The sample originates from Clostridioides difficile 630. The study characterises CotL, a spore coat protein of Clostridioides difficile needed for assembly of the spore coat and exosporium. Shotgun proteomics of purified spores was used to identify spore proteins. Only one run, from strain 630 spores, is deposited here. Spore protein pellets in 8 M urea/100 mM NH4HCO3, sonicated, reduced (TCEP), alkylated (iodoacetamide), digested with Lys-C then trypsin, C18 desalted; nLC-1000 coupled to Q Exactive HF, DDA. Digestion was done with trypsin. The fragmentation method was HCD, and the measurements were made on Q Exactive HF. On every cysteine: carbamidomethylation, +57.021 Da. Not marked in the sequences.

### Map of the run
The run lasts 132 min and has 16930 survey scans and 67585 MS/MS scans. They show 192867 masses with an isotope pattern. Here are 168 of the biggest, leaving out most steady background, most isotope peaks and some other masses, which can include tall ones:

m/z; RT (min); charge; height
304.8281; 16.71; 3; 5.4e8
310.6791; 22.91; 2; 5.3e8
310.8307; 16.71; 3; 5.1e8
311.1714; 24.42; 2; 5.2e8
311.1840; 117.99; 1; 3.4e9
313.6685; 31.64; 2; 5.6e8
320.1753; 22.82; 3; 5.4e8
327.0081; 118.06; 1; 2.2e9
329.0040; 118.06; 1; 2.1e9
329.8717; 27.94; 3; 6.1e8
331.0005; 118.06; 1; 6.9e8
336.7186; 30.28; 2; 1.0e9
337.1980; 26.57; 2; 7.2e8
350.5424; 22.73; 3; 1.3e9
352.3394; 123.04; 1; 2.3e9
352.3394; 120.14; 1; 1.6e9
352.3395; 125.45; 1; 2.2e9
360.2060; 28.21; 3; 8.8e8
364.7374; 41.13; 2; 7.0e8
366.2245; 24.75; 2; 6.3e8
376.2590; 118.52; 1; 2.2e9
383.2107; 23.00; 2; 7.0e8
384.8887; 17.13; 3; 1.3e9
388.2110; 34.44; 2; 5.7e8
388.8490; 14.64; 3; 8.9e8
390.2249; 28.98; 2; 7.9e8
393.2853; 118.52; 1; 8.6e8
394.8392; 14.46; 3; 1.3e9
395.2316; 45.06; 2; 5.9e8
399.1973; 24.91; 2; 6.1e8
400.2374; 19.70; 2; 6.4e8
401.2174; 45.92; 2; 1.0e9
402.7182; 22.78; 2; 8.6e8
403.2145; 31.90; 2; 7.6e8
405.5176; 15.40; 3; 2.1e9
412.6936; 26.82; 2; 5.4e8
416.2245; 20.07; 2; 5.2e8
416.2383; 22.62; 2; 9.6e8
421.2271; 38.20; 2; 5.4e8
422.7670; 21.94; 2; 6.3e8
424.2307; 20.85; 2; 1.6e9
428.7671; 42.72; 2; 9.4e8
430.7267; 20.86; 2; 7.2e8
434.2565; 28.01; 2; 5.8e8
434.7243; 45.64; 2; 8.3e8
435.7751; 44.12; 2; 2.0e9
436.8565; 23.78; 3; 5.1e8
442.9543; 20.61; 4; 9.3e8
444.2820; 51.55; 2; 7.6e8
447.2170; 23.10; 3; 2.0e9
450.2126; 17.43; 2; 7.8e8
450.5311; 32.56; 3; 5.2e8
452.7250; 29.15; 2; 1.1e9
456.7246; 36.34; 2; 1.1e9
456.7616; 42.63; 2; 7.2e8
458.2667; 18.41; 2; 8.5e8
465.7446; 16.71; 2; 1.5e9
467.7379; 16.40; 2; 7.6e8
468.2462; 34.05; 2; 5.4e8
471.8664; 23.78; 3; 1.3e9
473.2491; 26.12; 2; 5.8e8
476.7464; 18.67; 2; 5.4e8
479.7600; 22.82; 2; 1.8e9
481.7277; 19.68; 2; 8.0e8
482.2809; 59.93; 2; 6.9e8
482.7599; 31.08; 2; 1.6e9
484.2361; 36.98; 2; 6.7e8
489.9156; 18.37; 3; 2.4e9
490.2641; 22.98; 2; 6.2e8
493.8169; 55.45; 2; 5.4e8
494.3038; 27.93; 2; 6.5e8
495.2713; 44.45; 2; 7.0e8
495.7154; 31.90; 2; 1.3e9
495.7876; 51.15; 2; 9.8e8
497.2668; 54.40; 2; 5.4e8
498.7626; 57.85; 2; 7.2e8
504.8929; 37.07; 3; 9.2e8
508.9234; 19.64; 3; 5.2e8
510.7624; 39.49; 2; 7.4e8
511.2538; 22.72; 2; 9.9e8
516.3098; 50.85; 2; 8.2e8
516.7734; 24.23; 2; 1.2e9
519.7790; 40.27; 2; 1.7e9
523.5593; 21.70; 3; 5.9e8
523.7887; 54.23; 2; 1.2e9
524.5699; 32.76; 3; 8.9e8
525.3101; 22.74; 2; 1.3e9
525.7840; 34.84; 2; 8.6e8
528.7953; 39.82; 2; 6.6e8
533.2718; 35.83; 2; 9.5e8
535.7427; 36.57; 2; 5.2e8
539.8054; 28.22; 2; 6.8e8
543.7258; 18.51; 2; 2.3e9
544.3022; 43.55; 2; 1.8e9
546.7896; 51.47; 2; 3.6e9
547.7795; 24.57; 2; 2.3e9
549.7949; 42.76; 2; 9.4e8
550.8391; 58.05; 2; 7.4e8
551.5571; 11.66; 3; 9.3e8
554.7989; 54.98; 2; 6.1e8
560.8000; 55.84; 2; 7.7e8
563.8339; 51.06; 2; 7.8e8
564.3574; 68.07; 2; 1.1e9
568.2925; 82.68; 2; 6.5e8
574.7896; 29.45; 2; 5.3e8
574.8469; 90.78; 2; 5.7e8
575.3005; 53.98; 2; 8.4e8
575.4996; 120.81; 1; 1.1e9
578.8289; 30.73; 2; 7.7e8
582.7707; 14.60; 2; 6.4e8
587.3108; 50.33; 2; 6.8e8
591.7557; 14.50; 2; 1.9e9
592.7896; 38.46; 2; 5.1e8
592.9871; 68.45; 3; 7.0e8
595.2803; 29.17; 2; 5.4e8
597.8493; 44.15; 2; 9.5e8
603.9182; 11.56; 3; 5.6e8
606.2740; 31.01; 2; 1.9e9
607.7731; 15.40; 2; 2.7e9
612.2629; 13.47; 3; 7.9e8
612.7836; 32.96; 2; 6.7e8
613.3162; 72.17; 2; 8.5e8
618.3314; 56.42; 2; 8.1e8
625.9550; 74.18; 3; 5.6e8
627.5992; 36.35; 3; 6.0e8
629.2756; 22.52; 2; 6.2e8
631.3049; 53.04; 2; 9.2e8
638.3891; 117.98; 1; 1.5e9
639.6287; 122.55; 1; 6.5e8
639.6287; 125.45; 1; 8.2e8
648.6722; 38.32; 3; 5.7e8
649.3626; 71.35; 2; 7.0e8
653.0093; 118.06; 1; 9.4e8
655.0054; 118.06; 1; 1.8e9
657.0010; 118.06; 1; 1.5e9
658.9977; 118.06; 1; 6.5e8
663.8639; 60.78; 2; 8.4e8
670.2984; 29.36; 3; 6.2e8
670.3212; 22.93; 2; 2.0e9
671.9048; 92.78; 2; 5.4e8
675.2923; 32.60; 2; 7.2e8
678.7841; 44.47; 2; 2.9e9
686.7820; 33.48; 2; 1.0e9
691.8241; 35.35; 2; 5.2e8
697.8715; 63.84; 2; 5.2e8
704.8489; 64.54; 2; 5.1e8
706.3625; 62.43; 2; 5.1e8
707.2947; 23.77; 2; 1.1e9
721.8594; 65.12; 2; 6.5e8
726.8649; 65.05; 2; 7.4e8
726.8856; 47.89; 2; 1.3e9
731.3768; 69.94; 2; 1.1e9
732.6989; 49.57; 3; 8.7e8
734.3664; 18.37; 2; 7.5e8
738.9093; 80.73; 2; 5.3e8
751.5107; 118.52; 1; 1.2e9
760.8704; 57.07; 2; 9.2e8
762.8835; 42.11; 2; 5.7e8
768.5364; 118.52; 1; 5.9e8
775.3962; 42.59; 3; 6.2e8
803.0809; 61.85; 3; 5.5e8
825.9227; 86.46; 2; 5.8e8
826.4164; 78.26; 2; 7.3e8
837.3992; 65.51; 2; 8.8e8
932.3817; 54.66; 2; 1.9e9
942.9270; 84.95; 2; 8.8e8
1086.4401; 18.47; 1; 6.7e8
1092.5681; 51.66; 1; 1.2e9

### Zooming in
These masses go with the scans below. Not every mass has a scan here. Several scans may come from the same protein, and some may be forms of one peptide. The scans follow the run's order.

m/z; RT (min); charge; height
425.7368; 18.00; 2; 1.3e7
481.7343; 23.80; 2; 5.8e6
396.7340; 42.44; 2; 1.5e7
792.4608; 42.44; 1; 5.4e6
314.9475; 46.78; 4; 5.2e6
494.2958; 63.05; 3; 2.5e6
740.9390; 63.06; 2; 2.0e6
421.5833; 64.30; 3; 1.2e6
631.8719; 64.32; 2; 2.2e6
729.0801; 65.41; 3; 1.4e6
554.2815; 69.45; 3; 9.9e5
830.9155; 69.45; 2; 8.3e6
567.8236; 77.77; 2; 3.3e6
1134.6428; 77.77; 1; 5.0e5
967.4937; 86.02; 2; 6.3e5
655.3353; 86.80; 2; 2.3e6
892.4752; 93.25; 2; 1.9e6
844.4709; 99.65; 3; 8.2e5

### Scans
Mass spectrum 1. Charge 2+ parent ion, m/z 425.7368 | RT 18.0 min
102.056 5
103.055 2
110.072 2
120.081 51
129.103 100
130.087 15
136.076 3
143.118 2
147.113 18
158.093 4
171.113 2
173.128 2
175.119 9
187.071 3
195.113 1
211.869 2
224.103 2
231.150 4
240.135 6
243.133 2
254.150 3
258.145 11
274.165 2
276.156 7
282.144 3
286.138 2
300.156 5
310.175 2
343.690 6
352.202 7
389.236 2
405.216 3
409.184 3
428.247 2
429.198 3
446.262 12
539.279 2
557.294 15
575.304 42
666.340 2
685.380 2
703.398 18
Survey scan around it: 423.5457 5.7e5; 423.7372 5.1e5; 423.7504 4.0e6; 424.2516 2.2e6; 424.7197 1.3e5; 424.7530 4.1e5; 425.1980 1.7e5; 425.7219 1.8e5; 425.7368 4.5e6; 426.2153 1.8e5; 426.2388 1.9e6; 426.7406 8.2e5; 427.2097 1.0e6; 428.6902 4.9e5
Peptide: FKEGLEK (98%)
Annotated peaks: 147.113: y1, 276.156: y2, 389.236: y3, 446.262: y4, 575.304: y5, 703.398: y6, 352.202: y6^2+, 405.216: b3, 129.103: y1-H2O, 130.087: y1-NH3, 258.145: y2-H2O, 428.247: y4-H2O, 557.294: y5-H2O, 343.690: y6-NH3^2+, 143.118: internal-GL-CO, 171.113: internal-GL, 187.071: internal-EG, 243.133: internal-LE, 282.144: internal-EGL-H2O, 300.156: internal-EGL, 429.198: internal-EGLE, 102.056: Imm-E, 120.081: Imm-F

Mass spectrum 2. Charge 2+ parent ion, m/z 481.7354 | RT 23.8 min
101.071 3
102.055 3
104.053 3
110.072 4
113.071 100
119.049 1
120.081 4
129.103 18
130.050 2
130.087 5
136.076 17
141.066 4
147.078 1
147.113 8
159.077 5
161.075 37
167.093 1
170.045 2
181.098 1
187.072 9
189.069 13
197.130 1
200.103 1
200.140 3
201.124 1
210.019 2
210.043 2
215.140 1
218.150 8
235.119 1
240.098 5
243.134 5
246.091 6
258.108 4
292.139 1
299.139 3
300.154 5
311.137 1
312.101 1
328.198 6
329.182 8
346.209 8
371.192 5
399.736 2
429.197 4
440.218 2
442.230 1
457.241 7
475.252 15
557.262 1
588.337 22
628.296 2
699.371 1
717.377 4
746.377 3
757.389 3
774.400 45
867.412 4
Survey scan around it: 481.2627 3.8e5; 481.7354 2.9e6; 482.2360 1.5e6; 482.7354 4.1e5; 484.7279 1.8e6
Peptide: GMGEIEQAK (99%)
Annotated peaks: 147.113: y1, 218.150: y2, 346.209: y3, 475.252: y4, 588.337: y5, 717.377: y6, 774.400: y7, 189.069: b2, 246.091: b3, 129.103: y1-H2O, 130.087: y1-NH3, 200.140: y2-H2O, 201.124: y2-NH3, 328.198: y3-H2O, 329.182: y3-NH3, 457.241: y4-H2O, 699.371: y6-H2O, 161.075: a2, 159.077: internal-GE-CO, 187.072: internal-GE, 200.103: internal-QA, 215.140: internal-EI-CO, 240.098: internal-EQ-H2O, 243.134: internal-EI, 258.108: internal-EQ, 300.154: internal-GEI, 371.192: internal-IEQ, 429.197: internal-GEIE, 442.230: internal-IEQA, 101.071: Imm-Q, 102.055: Imm-E, 104.053: Imm-M

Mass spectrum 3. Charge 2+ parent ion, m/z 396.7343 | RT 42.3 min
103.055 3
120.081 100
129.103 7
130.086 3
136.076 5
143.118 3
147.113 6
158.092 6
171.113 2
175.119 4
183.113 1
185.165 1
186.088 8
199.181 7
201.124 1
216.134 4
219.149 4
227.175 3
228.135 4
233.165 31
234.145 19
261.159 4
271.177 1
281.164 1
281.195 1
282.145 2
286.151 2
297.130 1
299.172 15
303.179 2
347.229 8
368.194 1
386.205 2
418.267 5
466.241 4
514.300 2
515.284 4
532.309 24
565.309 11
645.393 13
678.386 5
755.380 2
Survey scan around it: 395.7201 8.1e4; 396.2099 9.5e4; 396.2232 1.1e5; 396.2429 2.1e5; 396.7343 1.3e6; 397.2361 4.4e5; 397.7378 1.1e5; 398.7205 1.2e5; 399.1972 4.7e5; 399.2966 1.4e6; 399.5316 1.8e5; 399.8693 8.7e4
Peptide: FLNALSK (99%)
Annotated peaks: 147.113: y1, 234.145: y2, 347.229: y3, 418.267: y4, 532.309: y5, 645.393: y6, 261.159: b2, 129.103: y1-H2O, 130.086: y1-NH3, 216.134: y2-H2O, 201.124: y4-NH3^2+, 514.300: y5-H2O, 515.284: y5-NH3, 233.165: a2, 158.092: internal-NA-CO, 186.088: internal-NA, 228.135: internal-LN, 299.172: internal-LNA, 386.205: internal-NALS, 120.081: Imm-F

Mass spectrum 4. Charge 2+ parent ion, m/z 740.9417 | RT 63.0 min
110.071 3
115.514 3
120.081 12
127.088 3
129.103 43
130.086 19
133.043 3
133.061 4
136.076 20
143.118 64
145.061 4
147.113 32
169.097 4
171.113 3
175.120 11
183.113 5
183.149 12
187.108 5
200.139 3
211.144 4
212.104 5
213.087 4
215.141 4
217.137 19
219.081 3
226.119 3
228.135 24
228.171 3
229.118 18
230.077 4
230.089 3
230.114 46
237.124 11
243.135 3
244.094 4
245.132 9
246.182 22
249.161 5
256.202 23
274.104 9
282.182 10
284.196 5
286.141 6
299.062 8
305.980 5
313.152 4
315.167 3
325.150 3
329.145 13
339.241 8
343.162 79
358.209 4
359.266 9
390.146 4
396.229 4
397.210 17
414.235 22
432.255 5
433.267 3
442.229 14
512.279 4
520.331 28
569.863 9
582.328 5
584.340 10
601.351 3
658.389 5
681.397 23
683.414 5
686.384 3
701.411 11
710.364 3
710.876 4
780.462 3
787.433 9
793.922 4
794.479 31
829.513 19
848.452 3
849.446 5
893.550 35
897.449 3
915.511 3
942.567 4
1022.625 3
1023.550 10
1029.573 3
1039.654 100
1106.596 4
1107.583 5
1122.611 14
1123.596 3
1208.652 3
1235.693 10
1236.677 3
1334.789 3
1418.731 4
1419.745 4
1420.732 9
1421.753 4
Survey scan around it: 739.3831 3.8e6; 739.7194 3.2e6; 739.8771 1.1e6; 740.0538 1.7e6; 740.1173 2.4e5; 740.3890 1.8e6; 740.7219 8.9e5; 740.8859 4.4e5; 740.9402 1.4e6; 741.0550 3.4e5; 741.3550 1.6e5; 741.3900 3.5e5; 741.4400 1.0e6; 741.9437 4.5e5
Peptide: GGLDVPIKNEVLVK (99%)
Annotated peaks: 147.113: y1, 246.182: y2, 359.266: y3, 701.411: y6, 829.513: y7, 1039.654: y9, 520.331: y9^2+, 569.863: y10^2+, 228.135: b3, 343.162: b4, 442.229: b5, 780.462: b8, 1023.550: b10, 512.279: b10^2+, 1122.611: b11, 1235.693: b12, 1334.789: b13, 129.103: y1-H2O, 130.086: y1-NH3, 228.171: y2-H2O, 683.414: y6-H2O, 1022.625: y9-NH3, 325.150: b4-H2O, 200.139: a3, 315.167: a4, 414.235: a5, 286.141: internal-GLD, 339.241: internal-PIK, 582.328: internal-PIKNE, 681.397: internal-PIKNEV

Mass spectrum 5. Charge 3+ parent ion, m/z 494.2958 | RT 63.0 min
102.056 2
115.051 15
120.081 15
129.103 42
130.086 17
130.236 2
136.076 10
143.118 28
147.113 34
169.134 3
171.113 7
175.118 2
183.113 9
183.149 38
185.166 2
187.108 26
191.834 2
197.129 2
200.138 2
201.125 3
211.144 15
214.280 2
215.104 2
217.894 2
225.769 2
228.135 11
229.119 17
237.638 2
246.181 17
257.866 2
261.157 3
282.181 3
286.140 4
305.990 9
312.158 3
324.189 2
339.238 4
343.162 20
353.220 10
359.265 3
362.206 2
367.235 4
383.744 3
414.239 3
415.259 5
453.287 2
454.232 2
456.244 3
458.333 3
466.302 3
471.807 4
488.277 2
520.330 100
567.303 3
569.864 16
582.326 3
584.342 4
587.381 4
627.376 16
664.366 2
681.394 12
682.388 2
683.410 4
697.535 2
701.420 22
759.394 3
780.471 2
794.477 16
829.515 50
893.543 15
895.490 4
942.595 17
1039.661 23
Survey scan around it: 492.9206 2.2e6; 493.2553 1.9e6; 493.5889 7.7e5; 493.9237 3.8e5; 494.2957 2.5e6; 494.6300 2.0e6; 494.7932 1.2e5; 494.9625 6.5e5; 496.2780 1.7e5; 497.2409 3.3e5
Same neutral mass as scan 4, in a different charge state and at about the same time. Recurring here: scan 4's y1, y2, y3, y6, y7, y9, y9^2+ and y10^2+.
Peptide: GGLDVPIKNEVLVK (99%)
Annotated peaks: 147.113: y1, 246.181: y2, 359.265: y3, 458.333: y4, 587.381: y5, 701.420: y6, 829.515: y7, 415.259: y7^2+, 942.595: y8, 471.807: y8^2+, 1039.661: y9, 520.330: y9^2+, 569.864: y10^2+, 627.376: y11^2+, 115.051: b2, 228.135: b3, 343.162: b4, 780.471: b8, 129.103: y1-H2O, 130.086: y1-NH3, 683.410: y6-H2O, 200.138: a3, 143.118: internal-GL-CO, 169.134: internal-VP-CO, 171.113: internal-GL, 183.149: internal-PI-CO, 187.108: internal-DV-CO, 197.129: internal-VP, 201.125: internal-LD-CO, 211.144: internal-PI, 215.104: internal-DV, 229.119: internal-LD, 286.140: internal-GLD, 312.158: internal-DVP, 339.238: internal-PIK, 456.244: internal-NEVL, 582.326: internal-PIKNE, 681.394: internal-PIKNEV, 102.056: Imm-E

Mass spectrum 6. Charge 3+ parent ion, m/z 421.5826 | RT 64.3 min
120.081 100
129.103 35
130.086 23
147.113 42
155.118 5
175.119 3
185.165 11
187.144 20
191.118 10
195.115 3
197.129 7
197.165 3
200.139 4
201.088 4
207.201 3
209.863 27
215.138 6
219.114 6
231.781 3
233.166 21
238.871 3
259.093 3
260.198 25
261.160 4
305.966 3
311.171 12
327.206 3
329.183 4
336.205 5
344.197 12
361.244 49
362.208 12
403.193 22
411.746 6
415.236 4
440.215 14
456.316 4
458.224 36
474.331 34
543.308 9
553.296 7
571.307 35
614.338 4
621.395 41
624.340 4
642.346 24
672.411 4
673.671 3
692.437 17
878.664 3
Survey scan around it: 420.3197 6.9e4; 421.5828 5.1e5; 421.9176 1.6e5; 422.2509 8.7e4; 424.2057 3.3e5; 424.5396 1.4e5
Peptide: KAEELAFITIK (99%)
Annotated peaks: 147.113: y1, 260.198: y2, 361.244: y3, 474.331: y4, 621.395: y5, 692.437: y6, 200.139: b2, 329.183: b3, 458.224: b4, 571.307: b5, 642.346: b6, 129.103: y1-H2O, 130.086: y1-NH3, 456.316: y4-H2O, 311.171: b3-H2O, 440.215: b4-H2O, 553.296: b5-H2O, 624.340: b6-H2O, 187.144: internal-IT-CO, 191.118: internal-AF-CO, 197.129: internal-IT-H2O, 201.088: internal-AE, 215.138: internal-IT, 219.114: internal-AF, 233.166: internal-FI-CO, 259.093: internal-EE, 261.160: internal-FI, 344.197: internal-FIT-H2O, 362.208: internal-FIT, 120.081: Imm-F

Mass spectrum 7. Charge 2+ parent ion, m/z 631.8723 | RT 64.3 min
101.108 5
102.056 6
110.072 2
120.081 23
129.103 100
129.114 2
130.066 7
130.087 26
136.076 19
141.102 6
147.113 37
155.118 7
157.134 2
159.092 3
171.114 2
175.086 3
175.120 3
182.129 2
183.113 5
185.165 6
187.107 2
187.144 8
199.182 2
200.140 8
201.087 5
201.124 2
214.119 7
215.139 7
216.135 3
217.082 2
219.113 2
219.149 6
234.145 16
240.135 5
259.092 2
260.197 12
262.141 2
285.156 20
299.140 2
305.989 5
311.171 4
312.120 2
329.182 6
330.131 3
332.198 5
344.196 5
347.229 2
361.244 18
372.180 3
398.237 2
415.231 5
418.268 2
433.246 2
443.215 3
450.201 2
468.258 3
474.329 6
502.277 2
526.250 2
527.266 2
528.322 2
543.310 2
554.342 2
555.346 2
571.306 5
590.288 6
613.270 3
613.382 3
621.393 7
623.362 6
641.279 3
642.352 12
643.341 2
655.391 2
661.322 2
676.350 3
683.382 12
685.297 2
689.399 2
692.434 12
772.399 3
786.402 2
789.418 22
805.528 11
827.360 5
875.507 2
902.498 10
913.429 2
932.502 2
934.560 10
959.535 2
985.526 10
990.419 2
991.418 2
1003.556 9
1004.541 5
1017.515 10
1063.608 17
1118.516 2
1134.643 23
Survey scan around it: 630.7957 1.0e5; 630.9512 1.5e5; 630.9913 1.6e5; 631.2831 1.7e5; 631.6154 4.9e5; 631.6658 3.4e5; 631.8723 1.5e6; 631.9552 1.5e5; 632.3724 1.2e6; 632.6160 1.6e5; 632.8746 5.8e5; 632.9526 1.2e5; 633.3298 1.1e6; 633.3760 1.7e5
Same neutral mass as scan 6, in a different charge state and at about the same time. The peaks in common include scan 6's b5, b6, y1, y2, y3, y4, y5 and y6.
Peptide: KAEELAFITIK (99%)
Annotated peaks: 147.113: y1, 260.197: y2, 361.244: y3, 474.329: y4, 621.393: y5, 692.434: y6, 934.560: y8, 1063.608: y9, 1134.643: y10, 200.140: b2, 329.182: b3, 571.306: b5, 642.352: b6, 789.418: b7, 902.498: b8, 1003.556: b9, 502.277: b9^2+, 129.103: y1-H2O, 130.087: y1-NH3, 182.129: b2-H2O, 183.113: b2-NH3, 311.171: b3-H2O, 101.108: a1, 543.310: a5, 623.362: p-NH3^2+, 187.144: internal-IT-CO, 201.087: internal-AE, 215.139: internal-IT, 219.113: internal-AF, 259.092: internal-EE, 312.120: internal-AEE-H2O, 330.131: internal-AEE, 332.198: internal-LAF, 433.246: internal-AFIT, 443.215: internal-AEEL, 102.056: Imm-E, 120.081: Imm-F

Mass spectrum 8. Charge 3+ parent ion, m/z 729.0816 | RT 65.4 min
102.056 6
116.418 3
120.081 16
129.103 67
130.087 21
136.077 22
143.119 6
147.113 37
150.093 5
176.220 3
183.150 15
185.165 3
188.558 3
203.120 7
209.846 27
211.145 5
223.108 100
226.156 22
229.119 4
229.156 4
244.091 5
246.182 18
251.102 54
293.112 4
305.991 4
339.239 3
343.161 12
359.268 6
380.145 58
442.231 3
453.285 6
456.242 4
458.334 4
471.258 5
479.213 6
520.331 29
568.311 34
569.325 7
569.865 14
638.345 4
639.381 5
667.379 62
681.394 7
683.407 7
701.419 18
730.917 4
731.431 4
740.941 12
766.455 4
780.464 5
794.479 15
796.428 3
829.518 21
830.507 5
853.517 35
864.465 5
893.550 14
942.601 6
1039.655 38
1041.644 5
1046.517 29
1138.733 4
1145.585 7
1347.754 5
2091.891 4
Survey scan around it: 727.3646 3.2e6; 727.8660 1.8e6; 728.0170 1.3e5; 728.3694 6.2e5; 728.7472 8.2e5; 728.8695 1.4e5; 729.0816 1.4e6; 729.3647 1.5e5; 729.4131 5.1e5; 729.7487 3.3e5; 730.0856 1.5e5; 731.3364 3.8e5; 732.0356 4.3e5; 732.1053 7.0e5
Peptide: SYEVPKGGLDVPIKNEVLVK at M+1 (99%)
Annotated peaks: 147.113: y1, 246.182: y2, 359.268: y3, 458.334: y4, 701.419: y6, 829.518: y7, 942.601: y8, 1039.655: y9, 520.331: y9^2+, 1138.733: y10, 569.865: y10^2+, 740.941: y14^2+, 853.517: y16^2+, 251.102: b2, 380.145: b3, 479.213: b4, 1046.517: b10, 1145.585: b11, 129.103: y1-H2O, 130.087: y1-NH3, 229.156: y2-NH3, 683.407: y6-H2O, 223.108: a2, 183.150: internal-PI-CO, 211.145: internal-PI, 226.156: internal-PK, 229.119: internal-EV, 244.091: internal-NE, 293.112: internal-YE, 339.239: internal-PIK, 343.161: internal-NEV, 453.285: internal-PIKN, 471.258: internal-KNEV, 568.311: internal-PKGGLD, 681.394: internal-PIKNEV, 102.056: Imm-E, 136.077: Imm-Y

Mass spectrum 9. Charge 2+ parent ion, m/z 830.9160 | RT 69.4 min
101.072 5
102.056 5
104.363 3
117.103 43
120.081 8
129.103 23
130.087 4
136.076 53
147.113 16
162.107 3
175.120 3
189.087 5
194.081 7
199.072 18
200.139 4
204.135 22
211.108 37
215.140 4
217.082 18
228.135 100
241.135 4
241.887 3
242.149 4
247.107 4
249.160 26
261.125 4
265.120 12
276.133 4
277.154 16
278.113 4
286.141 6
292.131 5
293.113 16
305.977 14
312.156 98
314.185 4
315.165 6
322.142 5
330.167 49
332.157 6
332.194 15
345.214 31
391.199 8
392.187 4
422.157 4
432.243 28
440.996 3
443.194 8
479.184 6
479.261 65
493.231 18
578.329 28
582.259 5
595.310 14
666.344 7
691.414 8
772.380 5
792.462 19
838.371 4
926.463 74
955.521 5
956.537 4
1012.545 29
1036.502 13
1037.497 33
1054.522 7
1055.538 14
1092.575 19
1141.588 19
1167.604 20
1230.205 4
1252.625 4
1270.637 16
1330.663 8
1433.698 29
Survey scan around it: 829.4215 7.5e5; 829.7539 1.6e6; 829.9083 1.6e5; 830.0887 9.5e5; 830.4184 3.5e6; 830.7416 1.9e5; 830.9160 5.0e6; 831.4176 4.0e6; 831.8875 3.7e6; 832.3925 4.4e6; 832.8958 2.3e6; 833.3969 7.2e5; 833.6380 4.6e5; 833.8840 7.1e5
Peptide: VQYEEGYTLVFQGK (99%)
Annotated peaks: 147.113: y1, 204.135: y2, 332.194: y3, 479.261: y4, 578.329: y5, 691.414: y6, 792.462: y7, 955.521: y8, 1012.545: y9, 1141.588: y10, 1270.637: y11, 1433.698: y12, 228.135: b2, 391.199: b3, 129.103: y1-H2O, 130.087: y1-NH3, 314.185: y3-H2O, 315.165: y3-NH3, 1252.625: y11-H2O, 772.380: y13-H2O^2+, 211.108: b2-NH3, 200.139: a2, 215.140: internal-TL, 247.107: internal-YT-H2O, 265.120: internal-YT, 276.133: internal-FQ, 292.131: internal-QY, 293.113: internal-YE, 322.142: internal-GYT, 422.157: internal-YEE, 101.072: Imm-Q, 102.056: Imm-E, 120.081: Imm-F, 136.076: Imm-Y

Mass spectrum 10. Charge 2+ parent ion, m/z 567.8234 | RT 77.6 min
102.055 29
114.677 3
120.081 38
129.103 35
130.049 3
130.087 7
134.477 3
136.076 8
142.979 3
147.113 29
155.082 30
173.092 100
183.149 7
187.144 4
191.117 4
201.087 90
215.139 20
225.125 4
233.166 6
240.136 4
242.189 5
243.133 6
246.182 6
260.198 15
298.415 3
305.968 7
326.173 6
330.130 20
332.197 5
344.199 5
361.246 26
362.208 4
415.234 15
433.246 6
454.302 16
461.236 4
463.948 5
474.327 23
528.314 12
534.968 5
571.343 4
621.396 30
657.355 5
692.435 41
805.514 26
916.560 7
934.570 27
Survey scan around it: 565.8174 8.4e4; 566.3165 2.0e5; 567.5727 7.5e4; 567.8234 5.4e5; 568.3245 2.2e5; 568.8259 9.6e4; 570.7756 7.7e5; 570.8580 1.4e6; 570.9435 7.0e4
Against scan 6, this peptide measures about 128.09 Da lighter. The peaks in common include scan 6's y1, y2, y3, y4, y5 and y6. Moved by the same mass: scan 6's b3 to 201.087 (b2 here), b4 to 330.130 (b3 here).
Peptide: AEELAFITIK (99%)
Annotated peaks: 147.113: y1, 260.198: y2, 361.246: y3, 474.327: y4, 621.396: y5, 692.435: y6, 805.514: y7, 934.570: y8, 201.087: b2, 330.130: b3, 129.103: y1-H2O, 130.087: y1-NH3, 242.189: y2-H2O, 916.560: y8-H2O, 173.092: a2, 187.144: internal-IT-CO, 215.139: internal-IT, 225.125: internal-EL-H2O, 243.133: internal-EL, 332.197: internal-LAF, 344.199: internal-FIT-H2O, 362.208: internal-FIT, 433.246: internal-AFIT, 461.236: internal-ELAF, 102.055: Imm-E, 120.081: Imm-F

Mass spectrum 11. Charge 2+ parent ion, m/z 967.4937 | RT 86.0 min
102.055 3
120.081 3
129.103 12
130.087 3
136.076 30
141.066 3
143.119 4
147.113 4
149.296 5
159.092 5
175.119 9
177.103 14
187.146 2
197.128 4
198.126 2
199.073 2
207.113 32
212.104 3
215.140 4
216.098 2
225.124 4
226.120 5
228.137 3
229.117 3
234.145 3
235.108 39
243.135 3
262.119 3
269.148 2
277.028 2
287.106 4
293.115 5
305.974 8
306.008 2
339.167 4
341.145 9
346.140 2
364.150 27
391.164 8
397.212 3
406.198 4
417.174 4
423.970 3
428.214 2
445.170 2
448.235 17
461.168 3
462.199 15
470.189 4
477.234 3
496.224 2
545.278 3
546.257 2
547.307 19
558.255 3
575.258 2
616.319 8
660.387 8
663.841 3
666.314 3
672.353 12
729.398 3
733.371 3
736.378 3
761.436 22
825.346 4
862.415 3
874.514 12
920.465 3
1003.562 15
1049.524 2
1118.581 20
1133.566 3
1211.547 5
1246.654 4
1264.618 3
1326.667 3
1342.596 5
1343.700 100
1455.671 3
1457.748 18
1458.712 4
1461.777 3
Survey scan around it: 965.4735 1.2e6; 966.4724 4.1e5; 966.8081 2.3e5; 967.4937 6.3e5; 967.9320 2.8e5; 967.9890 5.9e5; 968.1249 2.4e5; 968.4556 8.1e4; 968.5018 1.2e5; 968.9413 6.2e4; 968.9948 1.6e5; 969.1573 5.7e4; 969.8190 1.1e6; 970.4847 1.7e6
Peptide: AYELNPQDEITIVCLR (90%)
Annotated peaks: 175.119: y1, 448.235: y3, 547.307: y4, 660.387: y5, 761.436: y6, 874.514: y7, 1003.562: y8, 1118.581: y9, 1246.654: y10, 1343.700: y11, 672.353: y11^2+, 1457.748: y12, 235.108: b2, 364.150: b3, 477.234: b4, 1326.667: y11-NH3, 663.841: y11-NH3^2+, 346.140: b3-H2O, 207.113: a2, 187.146: internal-IT-CO, 197.128: internal-IT-H2O, 198.126: internal-PQ-CO, 212.104: internal-NP, 215.140: internal-IT, 225.124: internal-EL-H2O, 226.120: internal-PQ, 228.137: internal-LN, 243.135: internal-EL, 293.115: internal-YE, 341.145: internal-PQD, 406.198: internal-YEL, 470.189: internal-PQDE, 102.055: Imm-E, 136.076: Imm-Y

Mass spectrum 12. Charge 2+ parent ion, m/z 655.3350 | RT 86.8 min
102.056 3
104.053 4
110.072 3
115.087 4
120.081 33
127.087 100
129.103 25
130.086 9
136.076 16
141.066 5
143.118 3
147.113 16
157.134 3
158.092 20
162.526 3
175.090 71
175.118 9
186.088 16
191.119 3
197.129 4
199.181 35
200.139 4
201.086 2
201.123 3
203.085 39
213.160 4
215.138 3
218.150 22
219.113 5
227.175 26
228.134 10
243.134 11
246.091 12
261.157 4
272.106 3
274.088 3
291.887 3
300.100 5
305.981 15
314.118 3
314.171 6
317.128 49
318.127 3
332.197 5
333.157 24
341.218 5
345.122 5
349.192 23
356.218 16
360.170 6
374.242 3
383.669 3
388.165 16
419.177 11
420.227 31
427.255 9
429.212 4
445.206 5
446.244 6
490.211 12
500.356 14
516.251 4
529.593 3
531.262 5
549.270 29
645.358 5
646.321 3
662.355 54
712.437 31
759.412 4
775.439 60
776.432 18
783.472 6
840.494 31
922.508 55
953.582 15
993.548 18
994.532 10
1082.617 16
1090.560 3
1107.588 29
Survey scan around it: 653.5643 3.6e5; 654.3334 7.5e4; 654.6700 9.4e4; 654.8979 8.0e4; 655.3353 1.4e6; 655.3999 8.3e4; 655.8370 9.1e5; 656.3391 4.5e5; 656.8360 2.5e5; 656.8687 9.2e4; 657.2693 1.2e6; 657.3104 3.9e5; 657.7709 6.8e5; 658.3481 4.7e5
Peptide: AMNAFLLEAMAK (99%)
Annotated peaks: 147.113: y1, 218.150: y2, 349.192: y3, 420.227: y4, 549.270: y5, 662.355: y6, 775.439: y7, 922.508: y8, 993.548: y9, 1107.588: y10, 203.085: b2, 317.128: b3, 388.165: b4, 129.103: y1-H2O, 130.086: y1-NH3, 200.139: y2-H2O, 201.123: y2-NH3, 531.262: y5-H2O, 1090.560: y10-NH3, 300.100: b3-NH3, 175.090: a2, 360.170: a4, 158.092: internal-NA-CO, 186.088: internal-NA, 191.119: internal-AF-CO, 201.086: internal-EA, 215.138: internal-LE-CO, 219.113: internal-AF, 243.134: internal-LE, 246.091: internal-MN, 314.171: internal-LEA, 332.197: internal-AFL, 333.157: internal-NAF, 374.242: internal-FLL, 427.255: internal-LLEA, 446.244: internal-NAFL, 102.056: Imm-E, 104.053: Imm-M, 120.081: Imm-F
Apparently also in the isolation window: LLELGAPDIIVR [z=2] - 175.118: y1, 227.175: b2, 356.218: b3, 500.356: y4, 712.437: y6, 783.472: y7, 840.494: y8, 953.582: y9, 1082.617: y10

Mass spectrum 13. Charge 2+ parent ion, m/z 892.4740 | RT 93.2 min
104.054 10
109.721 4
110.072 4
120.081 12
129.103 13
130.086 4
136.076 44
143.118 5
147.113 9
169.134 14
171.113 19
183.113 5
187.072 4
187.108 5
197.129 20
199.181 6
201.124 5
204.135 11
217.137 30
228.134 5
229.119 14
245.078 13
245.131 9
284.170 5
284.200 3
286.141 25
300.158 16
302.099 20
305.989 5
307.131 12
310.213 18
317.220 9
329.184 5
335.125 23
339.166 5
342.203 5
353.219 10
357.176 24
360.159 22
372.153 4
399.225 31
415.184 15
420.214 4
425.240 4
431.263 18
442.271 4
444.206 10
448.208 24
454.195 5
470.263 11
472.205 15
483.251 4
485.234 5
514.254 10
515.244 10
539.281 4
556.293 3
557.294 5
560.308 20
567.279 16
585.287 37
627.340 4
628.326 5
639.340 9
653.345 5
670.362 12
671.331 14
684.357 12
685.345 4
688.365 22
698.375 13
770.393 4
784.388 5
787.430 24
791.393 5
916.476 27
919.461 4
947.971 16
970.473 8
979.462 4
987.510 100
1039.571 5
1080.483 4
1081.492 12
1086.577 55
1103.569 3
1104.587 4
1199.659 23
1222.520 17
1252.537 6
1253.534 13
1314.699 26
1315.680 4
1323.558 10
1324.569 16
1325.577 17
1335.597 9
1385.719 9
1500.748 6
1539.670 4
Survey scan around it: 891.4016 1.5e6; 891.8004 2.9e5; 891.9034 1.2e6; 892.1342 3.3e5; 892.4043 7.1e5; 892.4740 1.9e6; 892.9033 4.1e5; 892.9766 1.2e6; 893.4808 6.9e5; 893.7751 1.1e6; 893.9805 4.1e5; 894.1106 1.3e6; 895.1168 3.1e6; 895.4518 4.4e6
Peptide: LGLDADLVAEVQENLGK (99%)
Annotated peaks: 147.113: y1, 204.135: y2, 317.220: y3, 431.263: y4, 560.308: y5, 688.365: y6, 787.430: y7, 916.476: y8, 987.510: y9, 1086.577: y10, 1199.659: y11, 1314.699: y12, 1385.719: y13, 1500.748: y14, 171.113: b2, 284.200: b3, 399.225: b4, 470.263: b5, 585.287: b6, 698.375: b7, 129.103: y1-H2O, 130.086: y1-NH3, 187.108: y2-NH3, 670.362: y6-H2O, 671.331: y6-NH3, 770.393: y7-NH3, 970.473: y9-NH3, 684.357: y13-H2O^2+, 567.279: b6-H2O, 143.118: a2, 557.294: a6, 187.072: internal-DA, 201.124: internal-LD-CO, 228.134: internal-VQ, 229.119: internal-LD, 286.141: internal-GLD, 300.158: internal-LDA, 302.099: internal-DAD, 339.166: internal-EVQ-H2O, 357.176: internal-EVQ, 372.153: internal-QEN, 415.184: internal-LDAD, 485.234: internal-QENL

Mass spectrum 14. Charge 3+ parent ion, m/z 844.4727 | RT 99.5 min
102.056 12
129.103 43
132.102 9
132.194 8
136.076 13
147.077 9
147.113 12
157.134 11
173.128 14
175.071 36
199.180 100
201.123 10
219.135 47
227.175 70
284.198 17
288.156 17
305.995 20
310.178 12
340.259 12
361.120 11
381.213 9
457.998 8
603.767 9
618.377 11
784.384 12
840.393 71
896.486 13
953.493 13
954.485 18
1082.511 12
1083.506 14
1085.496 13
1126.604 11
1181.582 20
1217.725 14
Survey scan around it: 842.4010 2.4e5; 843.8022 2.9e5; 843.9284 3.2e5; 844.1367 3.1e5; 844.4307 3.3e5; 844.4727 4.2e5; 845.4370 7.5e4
Peptide: ILIIKPNQVDTIVELGLCEAYK at M+2 (90%)
Annotated peaks: 147.113: y1, 310.178: y2, 381.213: y3, 840.393: y7, 953.493: y8, 1082.511: y9, 1181.582: y10, 227.175: b2, 340.259: b3, 618.377: b11^2+, 129.103: y1-H2O, 147.077: y2-NH3^2+, 1217.725: b11-H2O, 199.180: a2, 284.198: internal-LGL, 361.120: internal-CEA, 102.056: Imm-E, 136.076: Imm-Y, 1083.506: y9 13C

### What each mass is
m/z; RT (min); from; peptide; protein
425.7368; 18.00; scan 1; FKEGLEK; Tetratricopeptide repeat protein (Q189R1)
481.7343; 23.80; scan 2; GMGEIEQAK; Tetratricopeptide repeat protein (Q189R1)
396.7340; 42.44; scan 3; FLNALSK; Tetratricopeptide repeat protein (Q189R1)
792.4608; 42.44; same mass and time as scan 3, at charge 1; FLNALSK; Tetratricopeptide repeat protein (Q189R1)
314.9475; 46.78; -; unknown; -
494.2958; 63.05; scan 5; GGLDVPIKNEVLVK; Tetratricopeptide repeat protein (Q189R1)
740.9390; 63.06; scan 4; GGLDVPIKNEVLVK; Tetratricopeptide repeat protein (Q189R1)
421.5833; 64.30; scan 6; KAEELAFITIK; Tetratricopeptide repeat protein (Q189R1)
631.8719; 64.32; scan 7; KAEELAFITIK; Tetratricopeptide repeat protein (Q189R1)
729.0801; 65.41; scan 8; SYEVPKGGLDVPIKNEVLVK at M+1; Tetratricopeptide repeat protein (Q189R1)
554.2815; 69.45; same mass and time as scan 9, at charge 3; VQYEEGYTLVFQGK; Tetratricopeptide repeat protein (Q189R1)
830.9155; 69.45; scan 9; VQYEEGYTLVFQGK; Tetratricopeptide repeat protein (Q189R1)
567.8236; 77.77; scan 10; AEELAFITIK; Tetratricopeptide repeat protein (Q189R1)
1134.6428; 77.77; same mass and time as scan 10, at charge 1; AEELAFITIK; Tetratricopeptide repeat protein (Q189R1)
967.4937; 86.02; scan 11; AYELNPQDEITIVCLR; Tetratricopeptide repeat protein (Q189R1)
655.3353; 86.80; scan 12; AMNAFLLEAMAK; Tetratricopeptide repeat protein (Q189R1)
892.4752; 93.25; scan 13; LGLDADLVAEVQENLGK; Tetratricopeptide repeat protein (Q189R1)
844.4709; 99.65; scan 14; ILIIKPNQVDTIVELGLCEAYK at M+2; Tetratricopeptide repeat protein (Q189R1)

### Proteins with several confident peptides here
- Scans 1, 2, 3, 4, 5, 6, 7, 8, 9, 10, 11, 12, 13 and 14: 12 peptides of Tetratricopeptide repeat protein (CD630_07140, Q189R1). These scans cover residues 12-22, 31-50, 89-95, 161-172, 213-229, 234-254, 278-286, 292-313 and 359-374 of its 380 residues.